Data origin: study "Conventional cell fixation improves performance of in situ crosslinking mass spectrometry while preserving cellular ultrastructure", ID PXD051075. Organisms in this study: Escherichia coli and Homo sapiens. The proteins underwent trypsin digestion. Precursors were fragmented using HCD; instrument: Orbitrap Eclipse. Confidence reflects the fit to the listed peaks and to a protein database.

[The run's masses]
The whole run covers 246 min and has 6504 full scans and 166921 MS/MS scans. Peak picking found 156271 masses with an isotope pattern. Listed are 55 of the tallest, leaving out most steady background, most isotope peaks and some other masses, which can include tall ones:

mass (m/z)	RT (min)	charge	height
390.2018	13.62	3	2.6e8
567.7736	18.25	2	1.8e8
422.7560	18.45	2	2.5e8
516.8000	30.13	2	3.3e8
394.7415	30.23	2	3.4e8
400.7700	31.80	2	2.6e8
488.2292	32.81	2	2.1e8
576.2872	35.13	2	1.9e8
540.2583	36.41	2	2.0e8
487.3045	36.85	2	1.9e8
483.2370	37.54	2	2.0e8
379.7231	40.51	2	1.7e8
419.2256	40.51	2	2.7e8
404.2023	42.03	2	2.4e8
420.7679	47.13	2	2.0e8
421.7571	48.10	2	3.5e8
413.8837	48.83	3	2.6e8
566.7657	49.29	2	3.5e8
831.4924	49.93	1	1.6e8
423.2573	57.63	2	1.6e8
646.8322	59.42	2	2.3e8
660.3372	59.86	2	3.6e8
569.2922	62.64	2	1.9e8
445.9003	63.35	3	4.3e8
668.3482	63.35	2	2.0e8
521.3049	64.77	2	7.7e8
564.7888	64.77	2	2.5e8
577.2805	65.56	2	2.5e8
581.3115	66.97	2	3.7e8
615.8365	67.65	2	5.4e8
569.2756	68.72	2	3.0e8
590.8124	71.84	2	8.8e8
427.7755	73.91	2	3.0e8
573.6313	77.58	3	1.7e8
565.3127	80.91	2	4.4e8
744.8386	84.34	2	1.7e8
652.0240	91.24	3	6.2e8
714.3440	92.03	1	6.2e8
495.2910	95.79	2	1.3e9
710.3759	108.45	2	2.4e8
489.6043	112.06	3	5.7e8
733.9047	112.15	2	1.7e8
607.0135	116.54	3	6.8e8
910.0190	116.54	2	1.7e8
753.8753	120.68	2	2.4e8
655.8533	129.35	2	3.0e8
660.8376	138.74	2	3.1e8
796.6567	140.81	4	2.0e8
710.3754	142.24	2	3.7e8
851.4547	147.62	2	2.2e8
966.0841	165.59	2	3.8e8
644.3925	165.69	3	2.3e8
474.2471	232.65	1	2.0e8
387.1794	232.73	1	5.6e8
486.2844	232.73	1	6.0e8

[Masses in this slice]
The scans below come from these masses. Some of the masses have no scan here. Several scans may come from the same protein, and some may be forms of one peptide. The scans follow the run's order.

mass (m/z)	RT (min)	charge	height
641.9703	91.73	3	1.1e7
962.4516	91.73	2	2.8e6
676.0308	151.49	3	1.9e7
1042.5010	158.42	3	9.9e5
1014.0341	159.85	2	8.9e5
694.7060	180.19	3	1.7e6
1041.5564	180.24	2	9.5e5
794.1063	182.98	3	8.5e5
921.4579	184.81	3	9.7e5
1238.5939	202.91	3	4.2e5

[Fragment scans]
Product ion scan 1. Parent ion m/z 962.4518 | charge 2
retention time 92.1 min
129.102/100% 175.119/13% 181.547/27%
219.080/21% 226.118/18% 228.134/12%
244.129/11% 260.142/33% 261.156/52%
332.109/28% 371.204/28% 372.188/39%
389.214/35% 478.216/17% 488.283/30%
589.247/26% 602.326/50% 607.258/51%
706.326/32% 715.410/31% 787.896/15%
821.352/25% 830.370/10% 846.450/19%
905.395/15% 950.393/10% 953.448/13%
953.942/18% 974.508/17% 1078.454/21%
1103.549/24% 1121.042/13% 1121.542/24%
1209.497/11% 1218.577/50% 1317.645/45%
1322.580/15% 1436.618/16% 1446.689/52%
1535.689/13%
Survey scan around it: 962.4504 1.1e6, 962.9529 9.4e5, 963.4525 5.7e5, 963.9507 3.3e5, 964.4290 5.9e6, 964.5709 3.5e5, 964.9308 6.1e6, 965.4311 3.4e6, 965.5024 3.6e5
Match: MSMKEVDEQMLNVQNK
Chance of being right: 0.99
Protein: Tubulin beta chain (TUBB, P07437) (or a close relative)
Assignments:
129.102/100%[y1-H2O] 175.119/13%[none] 181.547/27%[none]
219.080/21%[b2] 226.118/18%[none] 228.134/12%[internal LN]
244.129/11%[y2-NH3] 260.142/33%[internal MK] 261.156/52%[y2]
332.109/28%[b3-H2O] 371.204/28%[y3-H2O] 372.188/39%[y3-NH3]
389.214/35%[y3] 478.216/17%[b4] 488.283/30%[y4]
589.247/26%[b5-H2O] 602.326/50%[y5] 607.258/51%[b5]
706.326/32%[b6] 715.410/31%[y6] 787.896/15%[y13++]
821.352/25%[b7] 830.370/10%[none] 846.450/19%[y7]
905.395/15%[none] 950.393/10%[b8] 953.448/13%[parent-H2O++]
953.942/18%[parent-NH3++] 974.508/17%[y8] 1078.454/21%[b9]
1103.549/24%[y9] 1121.042/13%[none] 1121.542/24%[none]
1209.497/11%[b10] 1218.577/50%[y10] 1317.645/45%[y11]
1322.580/15%[b11] 1436.618/16%[b12] 1446.689/52%[y12]
1535.689/13%[b13]

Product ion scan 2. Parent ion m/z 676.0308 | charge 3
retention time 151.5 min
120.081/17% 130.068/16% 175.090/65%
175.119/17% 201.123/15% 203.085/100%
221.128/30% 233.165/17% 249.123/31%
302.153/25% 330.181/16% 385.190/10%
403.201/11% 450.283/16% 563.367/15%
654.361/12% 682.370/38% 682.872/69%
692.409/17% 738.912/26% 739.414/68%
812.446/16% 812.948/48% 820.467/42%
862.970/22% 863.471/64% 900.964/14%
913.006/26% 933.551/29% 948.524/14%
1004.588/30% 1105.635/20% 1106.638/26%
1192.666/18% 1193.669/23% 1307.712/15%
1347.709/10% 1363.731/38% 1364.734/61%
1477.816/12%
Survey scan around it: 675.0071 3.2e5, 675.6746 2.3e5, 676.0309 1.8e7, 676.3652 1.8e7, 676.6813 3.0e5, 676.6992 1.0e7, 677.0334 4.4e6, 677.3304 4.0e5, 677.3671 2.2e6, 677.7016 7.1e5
Match: MAVTFIGNSTAIQELFKR
Chance of being right: 0.99
Protein: Tubulin beta chain (TUBB, P07437)
Assignments:
120.081/17%[immonium F] 130.068/16%[none] 175.090/65%[a2]
175.119/17%[y1] 201.123/15%[internal VT] 203.085/100%[b2]
221.128/30%[internal TF-CO] 233.165/17%[none] 249.123/31%[internal TF]
302.153/25%[b3] 330.181/16%[none] 385.190/10%[b4-H2O]
403.201/11%[b4] 450.283/16%[y3] 563.367/15%[y4]
654.361/12%[none] 682.370/38%[y12++] 682.872/69%[none]
692.409/17%[y5] 738.912/26%[y13++] 739.414/68%[none]
812.446/16%[y14++] 812.948/48%[none] 820.467/42%[y6]
862.970/22%[y15++] 863.471/64%[none] 900.964/14%[none]
913.006/26%[none] 933.551/29%[y7] 948.524/14%[none]
1004.588/30%[y8] 1105.635/20%[y9] 1106.638/26%[y9 13C]
1192.666/18%[y10] 1193.669/23%[y10 13C] 1307.712/15%[none]
1347.709/10%[none] 1363.731/38%[y12] 1364.734/61%[y12 13C]
1477.816/12%[none]

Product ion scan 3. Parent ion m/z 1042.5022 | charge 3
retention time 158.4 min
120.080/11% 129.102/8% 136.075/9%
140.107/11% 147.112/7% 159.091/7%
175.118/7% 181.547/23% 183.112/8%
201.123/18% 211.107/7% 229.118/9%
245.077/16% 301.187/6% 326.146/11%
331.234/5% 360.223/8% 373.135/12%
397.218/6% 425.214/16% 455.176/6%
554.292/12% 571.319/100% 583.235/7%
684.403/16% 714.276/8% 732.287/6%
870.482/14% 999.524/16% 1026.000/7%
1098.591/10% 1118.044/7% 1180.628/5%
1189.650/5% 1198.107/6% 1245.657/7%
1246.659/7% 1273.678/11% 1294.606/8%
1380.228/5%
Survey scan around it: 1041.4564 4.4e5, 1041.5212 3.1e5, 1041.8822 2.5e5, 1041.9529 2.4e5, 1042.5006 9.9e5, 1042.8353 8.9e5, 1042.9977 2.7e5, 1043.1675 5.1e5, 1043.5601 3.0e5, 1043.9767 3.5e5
Match: EVDEQMLNVQNKN(deam)SSYFVEWIPNNVK
Chance of being right: 0.25
Alternatives: EVDEQMLNVQN(deam)KNSSYFVEWIPNNVK (prob. 0.25); EVDEQMLN(deam)VQNKNSSYFVEWIPNNVK (prob. 0.25)
Protein: Tubulin beta chain (TUBB, P07437) (or a close relative), if the peptide is right
Assignments for the leading candidate:
120.080/11%[immonium F] 129.102/8%[y1-H2O] 136.075/9%[immonium Y]
140.107/11%[none] 147.112/7%[y1] 159.091/7%[immonium W]
175.118/7%[none] 181.547/23%[none] 183.112/8%[none]
201.123/18%[a2] 211.107/7%[b2-H2O] 229.118/9%[b2]
245.077/16%[internal DE] 301.187/6%[none] 326.146/11%[internal PNN]
331.234/5%[none] 360.223/8%[y3] 373.135/12%[internal DEQ]
397.218/6%[none] 425.214/16%[internal PNNV] 455.176/6%[b4-H2O]
554.292/12%[y5-NH3] 571.319/100%[y5] 583.235/7%[b5-H2O]
684.403/16%[y6] 714.276/8%[b6-H2O] 732.287/6%[b6]
870.482/14%[y7] 999.524/16%[y8] 1026.000/7%[y17-NH3++]
1098.591/10%[y9] 1118.044/7%[none] 1180.628/5%[none]
1189.650/5%[none] 1198.107/6%[none] 1245.657/7%[y10]
1246.659/7%[y10 13C] 1273.678/11%[none] 1294.606/8%[none]
1380.228/5%[none]

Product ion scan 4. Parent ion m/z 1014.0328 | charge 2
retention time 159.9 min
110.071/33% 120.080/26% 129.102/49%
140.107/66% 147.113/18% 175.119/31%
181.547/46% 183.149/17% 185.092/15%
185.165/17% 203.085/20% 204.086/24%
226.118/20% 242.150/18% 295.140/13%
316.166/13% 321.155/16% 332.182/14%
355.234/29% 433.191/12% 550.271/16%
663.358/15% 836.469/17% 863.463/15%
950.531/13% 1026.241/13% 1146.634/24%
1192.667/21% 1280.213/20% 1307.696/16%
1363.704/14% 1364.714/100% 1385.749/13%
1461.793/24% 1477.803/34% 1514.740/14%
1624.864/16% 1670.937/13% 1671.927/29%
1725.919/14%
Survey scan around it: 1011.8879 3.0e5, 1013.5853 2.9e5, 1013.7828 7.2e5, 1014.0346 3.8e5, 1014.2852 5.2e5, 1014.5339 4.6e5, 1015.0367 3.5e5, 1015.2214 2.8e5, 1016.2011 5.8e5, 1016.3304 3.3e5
Relative to scan 2, this peptide measures about 0.98 Da heavier. The peaks in common include that scan's b2, y1 and y10. Shifted by that mass, divided by the ion's charge: that scan's y12 to 1364.714, y15++ to 863.463.
Match: MAVTFIGN(deam)STAIQELFKR
Chance of being right: 0.90
Protein: Tubulin beta chain (TUBB, P07437)
Assignments:
110.071/33%[none] 120.080/26%[immonium F] 129.102/49%[none]
140.107/66%[none] 147.113/18%[none] 175.119/31%[y1]
181.547/46%[none] 183.149/17%[none] 185.092/15%[none]
185.165/17%[none] 203.085/20%[b2] 204.086/24%[none]
226.118/20%[none] 242.150/18%[none] 295.140/13%[none]
316.166/13%[none] 321.155/16%[none] 332.182/14%[none]
355.234/29%[none] 433.191/12%[none] 550.271/16%[b5]
663.358/15%[b6] 836.469/17%[none] 863.463/15%[y15++]
950.531/13%[none] 1026.241/13%[none] 1146.634/24%[none]
1192.667/21%[y10] 1280.213/20%[none] 1307.696/16%[y11]
1363.704/14%[none] 1364.714/100%[y12] 1385.749/13%[none]
1461.793/24%[none] 1477.803/34%[y13] 1514.740/14%[none]
1624.864/16%[y14] 1670.937/13%[none] 1671.927/29%[none]
1725.919/14%[y15]

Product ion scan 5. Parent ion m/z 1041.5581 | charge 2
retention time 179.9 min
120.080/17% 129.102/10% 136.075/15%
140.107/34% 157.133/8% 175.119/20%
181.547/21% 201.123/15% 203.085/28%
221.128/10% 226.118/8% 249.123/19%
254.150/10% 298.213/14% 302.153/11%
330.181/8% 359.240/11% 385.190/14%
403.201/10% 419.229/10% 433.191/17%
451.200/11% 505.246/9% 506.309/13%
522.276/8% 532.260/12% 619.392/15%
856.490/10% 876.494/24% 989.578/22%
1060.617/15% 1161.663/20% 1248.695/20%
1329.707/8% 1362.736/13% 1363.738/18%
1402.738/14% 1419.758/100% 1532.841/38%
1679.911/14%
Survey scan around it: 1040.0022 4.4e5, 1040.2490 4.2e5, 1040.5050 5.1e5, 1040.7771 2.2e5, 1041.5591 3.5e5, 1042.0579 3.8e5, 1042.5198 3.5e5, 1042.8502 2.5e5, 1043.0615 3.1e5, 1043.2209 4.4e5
Against scan 2, the neutral mass is about 56.03 Da heavier. Shared peaks include scan 2's b2, b3, b4 and y1. Moved by the same mass: scan 2's y3 to 506.309, y4 to 619.392, y6 to 876.494, y7 to 989.578, y8 to 1060.617.
Match: MAVTFIGNSTAIQELFK(prop)R
Chance of being right: 0.90
Protein: Tubulin beta chain (TUBB, P07437)
Assignments:
120.080/17%[immonium F] 129.102/10%[none] 136.075/15%[none]
140.107/34%[none] 157.133/8%[none] 175.119/20%[y1]
181.547/21%[none] 201.123/15%[internal VT] 203.085/28%[b2]
221.128/10%[internal TF-CO] 226.118/8%[none] 249.123/19%[internal TF]
254.150/10%[none] 298.213/14%[none] 302.153/11%[b3]
330.181/8%[none] 359.240/11%[y2] 385.190/14%[b4-H2O]
403.201/10%[b4] 419.229/10%[internal AVTF] 433.191/17%[none]
451.200/11%[none] 505.246/9%[none] 506.309/13%[y3]
522.276/8%[none] 532.260/12%[b5-H2O] 619.392/15%[y4]
856.490/10%[none] 876.494/24%[y6] 989.578/22%[y7]
1060.617/15%[y8] 1161.663/20%[y9] 1248.695/20%[y10]
1329.707/8%[none] 1362.736/13%[y11] 1363.738/18%[y11 13C]
1402.738/14%[y12-NH3] 1419.758/100%[y12] 1532.841/38%[y13]
1679.911/14%[y14]

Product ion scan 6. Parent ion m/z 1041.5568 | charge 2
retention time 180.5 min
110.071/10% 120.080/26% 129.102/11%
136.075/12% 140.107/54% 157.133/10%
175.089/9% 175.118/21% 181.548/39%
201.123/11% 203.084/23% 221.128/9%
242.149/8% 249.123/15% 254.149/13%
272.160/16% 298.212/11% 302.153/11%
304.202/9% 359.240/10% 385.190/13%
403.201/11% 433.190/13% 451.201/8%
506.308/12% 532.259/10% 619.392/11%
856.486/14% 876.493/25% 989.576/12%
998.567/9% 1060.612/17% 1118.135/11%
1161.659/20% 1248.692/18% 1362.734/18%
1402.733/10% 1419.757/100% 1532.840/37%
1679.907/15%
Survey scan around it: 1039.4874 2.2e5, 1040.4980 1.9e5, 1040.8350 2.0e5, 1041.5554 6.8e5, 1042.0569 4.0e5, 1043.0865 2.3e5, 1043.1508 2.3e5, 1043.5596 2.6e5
Same precursor as scan 5. Recurring here: that scan's y7, y8, y9, y10, y11, y12, y13 and y14.
Match: MAVTFIGNSTAIQELFK(prop)R
Chance of being right: 0.90
Protein: Tubulin beta chain (TUBB, P07437)
Assignments:
110.071/10%[none] 120.080/26%[immonium F] 129.102/11%[none]
136.075/12%[none] 140.107/54%[none] 157.133/10%[none]
175.089/9%[a2] 175.118/21%[y1] 181.548/39%[none]
201.123/11%[internal VT] 203.084/23%[b2] 221.128/9%[internal TF-CO]
242.149/8%[internal IQ] 249.123/15%[internal TF] 254.149/13%[internal AVT-H2O]
272.160/16%[internal AVT] 298.212/11%[none] 302.153/11%[b3]
304.202/9%[none] 359.240/10%[y2] 385.190/13%[b4-H2O]
403.201/11%[b4] 433.190/13%[none] 451.201/8%[none]
506.308/12%[y3] 532.259/10%[b5-H2O] 619.392/11%[y4]
856.486/14%[none] 876.493/25%[y6] 989.576/12%[y7]
998.567/9%[none] 1060.612/17%[y8] 1118.135/11%[none]
1161.659/20%[y9] 1248.692/18%[y10] 1362.734/18%[y11]
1402.733/10%[y12-NH3] 1419.757/100%[y12] 1532.840/37%[y13]
1679.907/15%[y14]

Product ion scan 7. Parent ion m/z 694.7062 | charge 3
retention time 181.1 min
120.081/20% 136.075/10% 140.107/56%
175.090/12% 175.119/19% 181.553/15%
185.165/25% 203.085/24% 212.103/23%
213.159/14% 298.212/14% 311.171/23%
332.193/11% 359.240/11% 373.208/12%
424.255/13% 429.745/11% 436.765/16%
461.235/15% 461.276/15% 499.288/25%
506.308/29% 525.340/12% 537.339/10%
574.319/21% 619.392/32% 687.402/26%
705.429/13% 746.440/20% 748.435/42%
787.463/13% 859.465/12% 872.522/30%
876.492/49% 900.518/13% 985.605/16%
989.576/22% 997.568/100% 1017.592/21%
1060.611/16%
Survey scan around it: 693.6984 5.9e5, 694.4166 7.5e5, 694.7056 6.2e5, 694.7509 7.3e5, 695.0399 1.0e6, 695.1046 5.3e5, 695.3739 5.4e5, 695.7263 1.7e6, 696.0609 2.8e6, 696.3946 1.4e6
Same neutral mass as scan 6, in a different charge state. Shared peaks include that scan's b2, y1, y2, y3, y4, y6, y7 and y8.
Match: MAVTFIGNSTAIQELFK(prop)R
Chance of being right: 0.90
Protein: Tubulin beta chain (TUBB, P07437)
Assignments:
120.081/20%[immonium F] 136.075/10%[none] 140.107/56%[none]
175.090/12%[a2] 175.119/19%[y1] 181.553/15%[none]
185.165/25%[none] 203.085/24%[b2] 212.103/23%[none]
213.159/14%[none] 298.212/14%[none] 311.171/23%[none]
332.193/11%[none] 359.240/11%[y2] 373.208/12%[internal STAI]
424.255/13%[none] 429.745/11%[y6-H2O++] 436.765/16%[none]
461.235/15%[none] 461.276/15%[internal VTFI] 499.288/25%[none]
506.308/29%[y3] 525.340/12%[none] 537.339/10%[none]
574.319/21%[internal ELFK(prop)] 619.392/32%[y4] 687.402/26%[none]
705.429/13%[none] 746.440/20%[none] 748.435/42%[y5]
787.463/13%[none] 859.465/12%[y6-NH3] 872.522/30%[none]
876.492/49%[y6] 900.518/13%[none] 985.605/16%[none]
989.576/22%[y7] 997.568/100%[none] 1017.592/21%[none]
1060.611/16%[y8]

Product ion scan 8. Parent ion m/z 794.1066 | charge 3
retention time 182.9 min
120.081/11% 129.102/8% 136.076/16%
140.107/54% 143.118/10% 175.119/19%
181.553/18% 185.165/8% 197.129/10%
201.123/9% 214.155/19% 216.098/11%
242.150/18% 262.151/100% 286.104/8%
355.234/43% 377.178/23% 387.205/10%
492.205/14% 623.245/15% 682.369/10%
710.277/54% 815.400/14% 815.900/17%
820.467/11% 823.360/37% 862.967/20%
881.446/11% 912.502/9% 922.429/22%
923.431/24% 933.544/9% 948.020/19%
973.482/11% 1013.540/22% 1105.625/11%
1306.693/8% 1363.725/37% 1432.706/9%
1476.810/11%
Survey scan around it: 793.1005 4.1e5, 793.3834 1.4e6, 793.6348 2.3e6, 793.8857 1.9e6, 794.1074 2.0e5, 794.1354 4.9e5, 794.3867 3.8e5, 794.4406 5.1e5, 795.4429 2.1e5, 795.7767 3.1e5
Relative to scan 2, the neutral mass is about 354.23 Da heavier. The peaks in common include scan 2's y1, y6, y7, y9, y12, y12++ and y15++.
Match: GLK(prop)MAVTFIGNSTAIQELFKR
Chance of being right: 0.90
Protein: Tubulin beta chain (TUBB, P07437)
Assignments:
120.081/11%[immonium F] 129.102/8%[none] 136.076/16%[none]
140.107/54%[none] 143.118/10%[a2] 175.119/19%[y1]
181.553/18%[none] 185.165/8%[none] 197.129/10%[none]
201.123/9%[none] 214.155/19%[none] 216.098/11%[none]
242.150/18%[none] 262.151/100%[none] 286.104/8%[none]
355.234/43%[b3] 377.178/23%[none] 387.205/10%[internal K(prop)MA]
492.205/14%[none] 623.245/15%[none] 682.369/10%[y12++]
710.277/54%[none] 815.400/14%[none] 815.900/17%[none]
820.467/11%[y6] 823.360/37%[none] 862.967/20%[y15++]
881.446/11%[none] 912.502/9%[y16++] 922.429/22%[none]
923.431/24%[none] 933.544/9%[y7] 948.020/19%[y17++]
973.482/11%[none] 1013.540/22%[y18++] 1105.625/11%[y9]
1306.693/8%[y11] 1363.725/37%[y12] 1432.706/9%[none]
1476.810/11%[y13]

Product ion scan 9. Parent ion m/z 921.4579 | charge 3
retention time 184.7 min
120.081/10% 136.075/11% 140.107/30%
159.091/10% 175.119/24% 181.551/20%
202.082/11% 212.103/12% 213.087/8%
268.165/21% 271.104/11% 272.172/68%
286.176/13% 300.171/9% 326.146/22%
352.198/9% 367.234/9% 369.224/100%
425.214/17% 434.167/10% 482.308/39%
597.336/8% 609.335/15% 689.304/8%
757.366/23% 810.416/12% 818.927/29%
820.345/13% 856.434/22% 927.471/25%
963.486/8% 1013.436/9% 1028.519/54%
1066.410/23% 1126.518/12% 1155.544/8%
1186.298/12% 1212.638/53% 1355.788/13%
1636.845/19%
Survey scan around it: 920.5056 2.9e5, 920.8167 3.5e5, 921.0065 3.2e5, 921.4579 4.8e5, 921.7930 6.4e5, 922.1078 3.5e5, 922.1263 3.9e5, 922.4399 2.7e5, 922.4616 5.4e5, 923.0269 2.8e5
Match: NSSYFVEWIPNNVK(prop)TAVC(cam)DIPPR
Chance of being right: 0.90
Protein: Tubulin beta chain (TUBB, P07437) (or a close relative)
Assignments:
120.081/10%[immonium F] 136.075/11%[immonium Y] 140.107/30%[none]
159.091/10%[immonium W] 175.119/24%[y1] 181.551/20%[none]
202.082/11%[b2] 212.103/12%[internal PN] 213.087/8%[none]
268.165/21%[internal K(prop)T-H2O] 271.104/11%[b3-H2O] 272.172/68%[y2]
286.176/13%[internal K(prop)T] 300.171/9%[internal WI] 326.146/22%[internal PNN]
352.198/9%[y3-NH3] 367.234/9%[none] 369.224/100%[y3]
425.214/17%[internal PNNV] 434.167/10%[b4-H2O] 482.308/39%[y4]
597.336/8%[y5] 609.335/15%[internal PNNVK(prop)] 689.304/8%[none]
757.366/23%[y6] 810.416/12%[y14-NH3++] 818.927/29%[y14++]
820.345/13%[none] 856.434/22%[y7] 927.471/25%[y8]
963.486/8%[none] 1013.436/9%[b8] 1028.519/54%[y9]
1066.410/23%[none] 1126.518/12%[b9] 1155.544/8%[none]
1186.298/12%[none] 1212.638/53%[y10] 1355.788/13%[none]
1636.845/19%[y14]

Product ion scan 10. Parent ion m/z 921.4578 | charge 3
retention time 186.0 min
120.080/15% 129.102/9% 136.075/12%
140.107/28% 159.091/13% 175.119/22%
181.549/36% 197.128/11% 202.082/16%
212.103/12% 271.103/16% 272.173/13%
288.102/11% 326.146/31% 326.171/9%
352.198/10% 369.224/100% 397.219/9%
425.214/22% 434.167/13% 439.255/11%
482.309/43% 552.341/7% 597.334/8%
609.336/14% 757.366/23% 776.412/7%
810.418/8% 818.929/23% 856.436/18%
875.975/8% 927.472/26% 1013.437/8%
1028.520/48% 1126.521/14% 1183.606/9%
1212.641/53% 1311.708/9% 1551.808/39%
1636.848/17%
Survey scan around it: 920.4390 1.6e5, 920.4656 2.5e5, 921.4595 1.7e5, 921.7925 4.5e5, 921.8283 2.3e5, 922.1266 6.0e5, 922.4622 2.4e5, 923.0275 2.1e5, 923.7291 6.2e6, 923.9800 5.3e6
The same precursor as scan 9. Recurring here: scan 9's y5, y6, y7, y8, y9, y10, y14 and y14++.
Match: NSSYFVEWIPNNVK(prop)TAVC(cam)DIPPR
Chance of being right: 0.90
Protein: Tubulin beta chain (TUBB, P07437) (or a close relative)
Assignments:
120.080/15%[immonium F] 129.102/9%[none] 136.075/12%[immonium Y]
140.107/28%[none] 159.091/13%[immonium W] 175.119/22%[y1]
181.549/36%[none] 197.128/11%[none] 202.082/16%[b2]
212.103/12%[internal PN] 271.103/16%[b3-H2O] 272.173/13%[y2]
288.102/11%[none] 326.146/31%[internal PNN] 326.171/9%[internal DIP]
352.198/10%[y3-NH3] 369.224/100%[y3] 397.219/9%[none]
425.214/22%[internal PNNV] 434.167/13%[b4-H2O] 439.255/11%[none]
482.309/43%[y4] 552.341/7%[none] 597.334/8%[y5]
609.336/14%[internal PNNVK(prop)] 757.366/23%[y6] 776.412/7%[none]
810.418/8%[y14-NH3++] 818.929/23%[y14++] 856.436/18%[y7]
875.975/8%[none] 927.472/26%[y8] 1013.437/8%[b8]
1028.520/48%[y9] 1126.521/14%[b9] 1183.606/9%[none]
1212.641/53%[y10] 1311.708/9%[y11] 1551.808/39%[none]
1636.848/17%[y14]

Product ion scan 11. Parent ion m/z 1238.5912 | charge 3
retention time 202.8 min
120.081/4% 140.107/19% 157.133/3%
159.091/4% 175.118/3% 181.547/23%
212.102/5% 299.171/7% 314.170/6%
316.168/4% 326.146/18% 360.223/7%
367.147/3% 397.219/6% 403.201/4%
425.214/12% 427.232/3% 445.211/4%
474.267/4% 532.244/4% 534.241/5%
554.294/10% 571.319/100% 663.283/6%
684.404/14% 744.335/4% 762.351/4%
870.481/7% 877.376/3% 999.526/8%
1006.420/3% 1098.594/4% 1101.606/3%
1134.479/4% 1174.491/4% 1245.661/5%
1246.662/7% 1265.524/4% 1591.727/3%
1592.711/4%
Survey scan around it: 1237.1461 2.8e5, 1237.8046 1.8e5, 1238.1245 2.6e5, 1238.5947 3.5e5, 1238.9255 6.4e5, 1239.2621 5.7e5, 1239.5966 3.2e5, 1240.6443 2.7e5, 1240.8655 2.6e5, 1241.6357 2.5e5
Match: MSMK(prop)EVDEQMLNVQNK(prop)NSSYFVEWIPNNVK
Chance of being right: 0.85
Protein: Tubulin beta chain (TUBB, P07437) (or a close relative)
Assignments:
120.081/4%[immonium F] 140.107/19%[none] 157.133/3%[none]
159.091/4%[immonium W] 175.118/3%[none] 181.547/23%[none]
212.102/5%[internal PN] 299.171/7%[internal NK(prop)] 314.170/6%[internal K(prop)E]
316.168/4%[internal MK(prop)] 326.146/18%[internal PNN] 360.223/7%[y3]
367.147/3%[none] 397.219/6%[none] 403.201/4%[internal SMK(prop)]
425.214/12%[internal PNNV] 427.232/3%[y7-NH3++] 445.211/4%[internal MK(prop)E]
474.267/4%[y4] 532.244/4%[internal SMK(prop)E] 534.241/5%[b4]
554.294/10%[y5-NH3] 571.319/100%[y5] 663.283/6%[b5]
684.404/14%[y6] 744.335/4%[b6-H2O] 762.351/4%[b6]
870.481/7%[y7] 877.376/3%[b7] 999.526/8%[y8]
1006.420/3%[b8] 1098.594/4%[y9] 1101.606/3%[none]
1134.479/4%[b9] 1174.491/4%[none] 1245.661/5%[y10]
1246.662/7%[y10 13C] 1265.524/4%[b10] 1591.727/3%[b13]
1592.711/4%[none]

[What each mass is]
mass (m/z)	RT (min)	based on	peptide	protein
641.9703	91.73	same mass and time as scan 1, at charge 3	MSMKEVDEQMLNVQNK	TUBB (or a close relative)
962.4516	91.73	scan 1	MSMKEVDEQMLNVQNK	TUBB (or a close relative)
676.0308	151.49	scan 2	MAVTFIGNSTAIQELFKR	TUBB
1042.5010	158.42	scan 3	EVDEQMLNVQNKN(deam)SSYFVEWIPNNVK (only a guess)	TUBB (or a close relative), if the peptide is right
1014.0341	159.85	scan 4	MAVTFIGN(deam)STAIQELFKR	TUBB
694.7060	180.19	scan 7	MAVTFIGNSTAIQELFK(prop)R	TUBB
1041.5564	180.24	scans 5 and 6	MAVTFIGNSTAIQELFK(prop)R	TUBB
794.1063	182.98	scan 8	GLK(prop)MAVTFIGNSTAIQELFKR	TUBB
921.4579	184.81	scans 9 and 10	NSSYFVEWIPNNVK(prop)TAVC(cam)DIPPR	TUBB (or a close relative)
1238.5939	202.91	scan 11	MSMK(prop)EVDEQMLNVQNK(prop)NSSYFVEWIPNNVK	TUBB (or a close relative)

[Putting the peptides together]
- Scans 1, 2, 4, 5, 6, 7, 8, 9, 10 and 11: 5 peptides of Tubulin beta chain (TUBB, P07437). These scans cover residues 321-380 of its 444 residues. 3 of the peptides could also come from a close relative. Scan 3 may belong here too.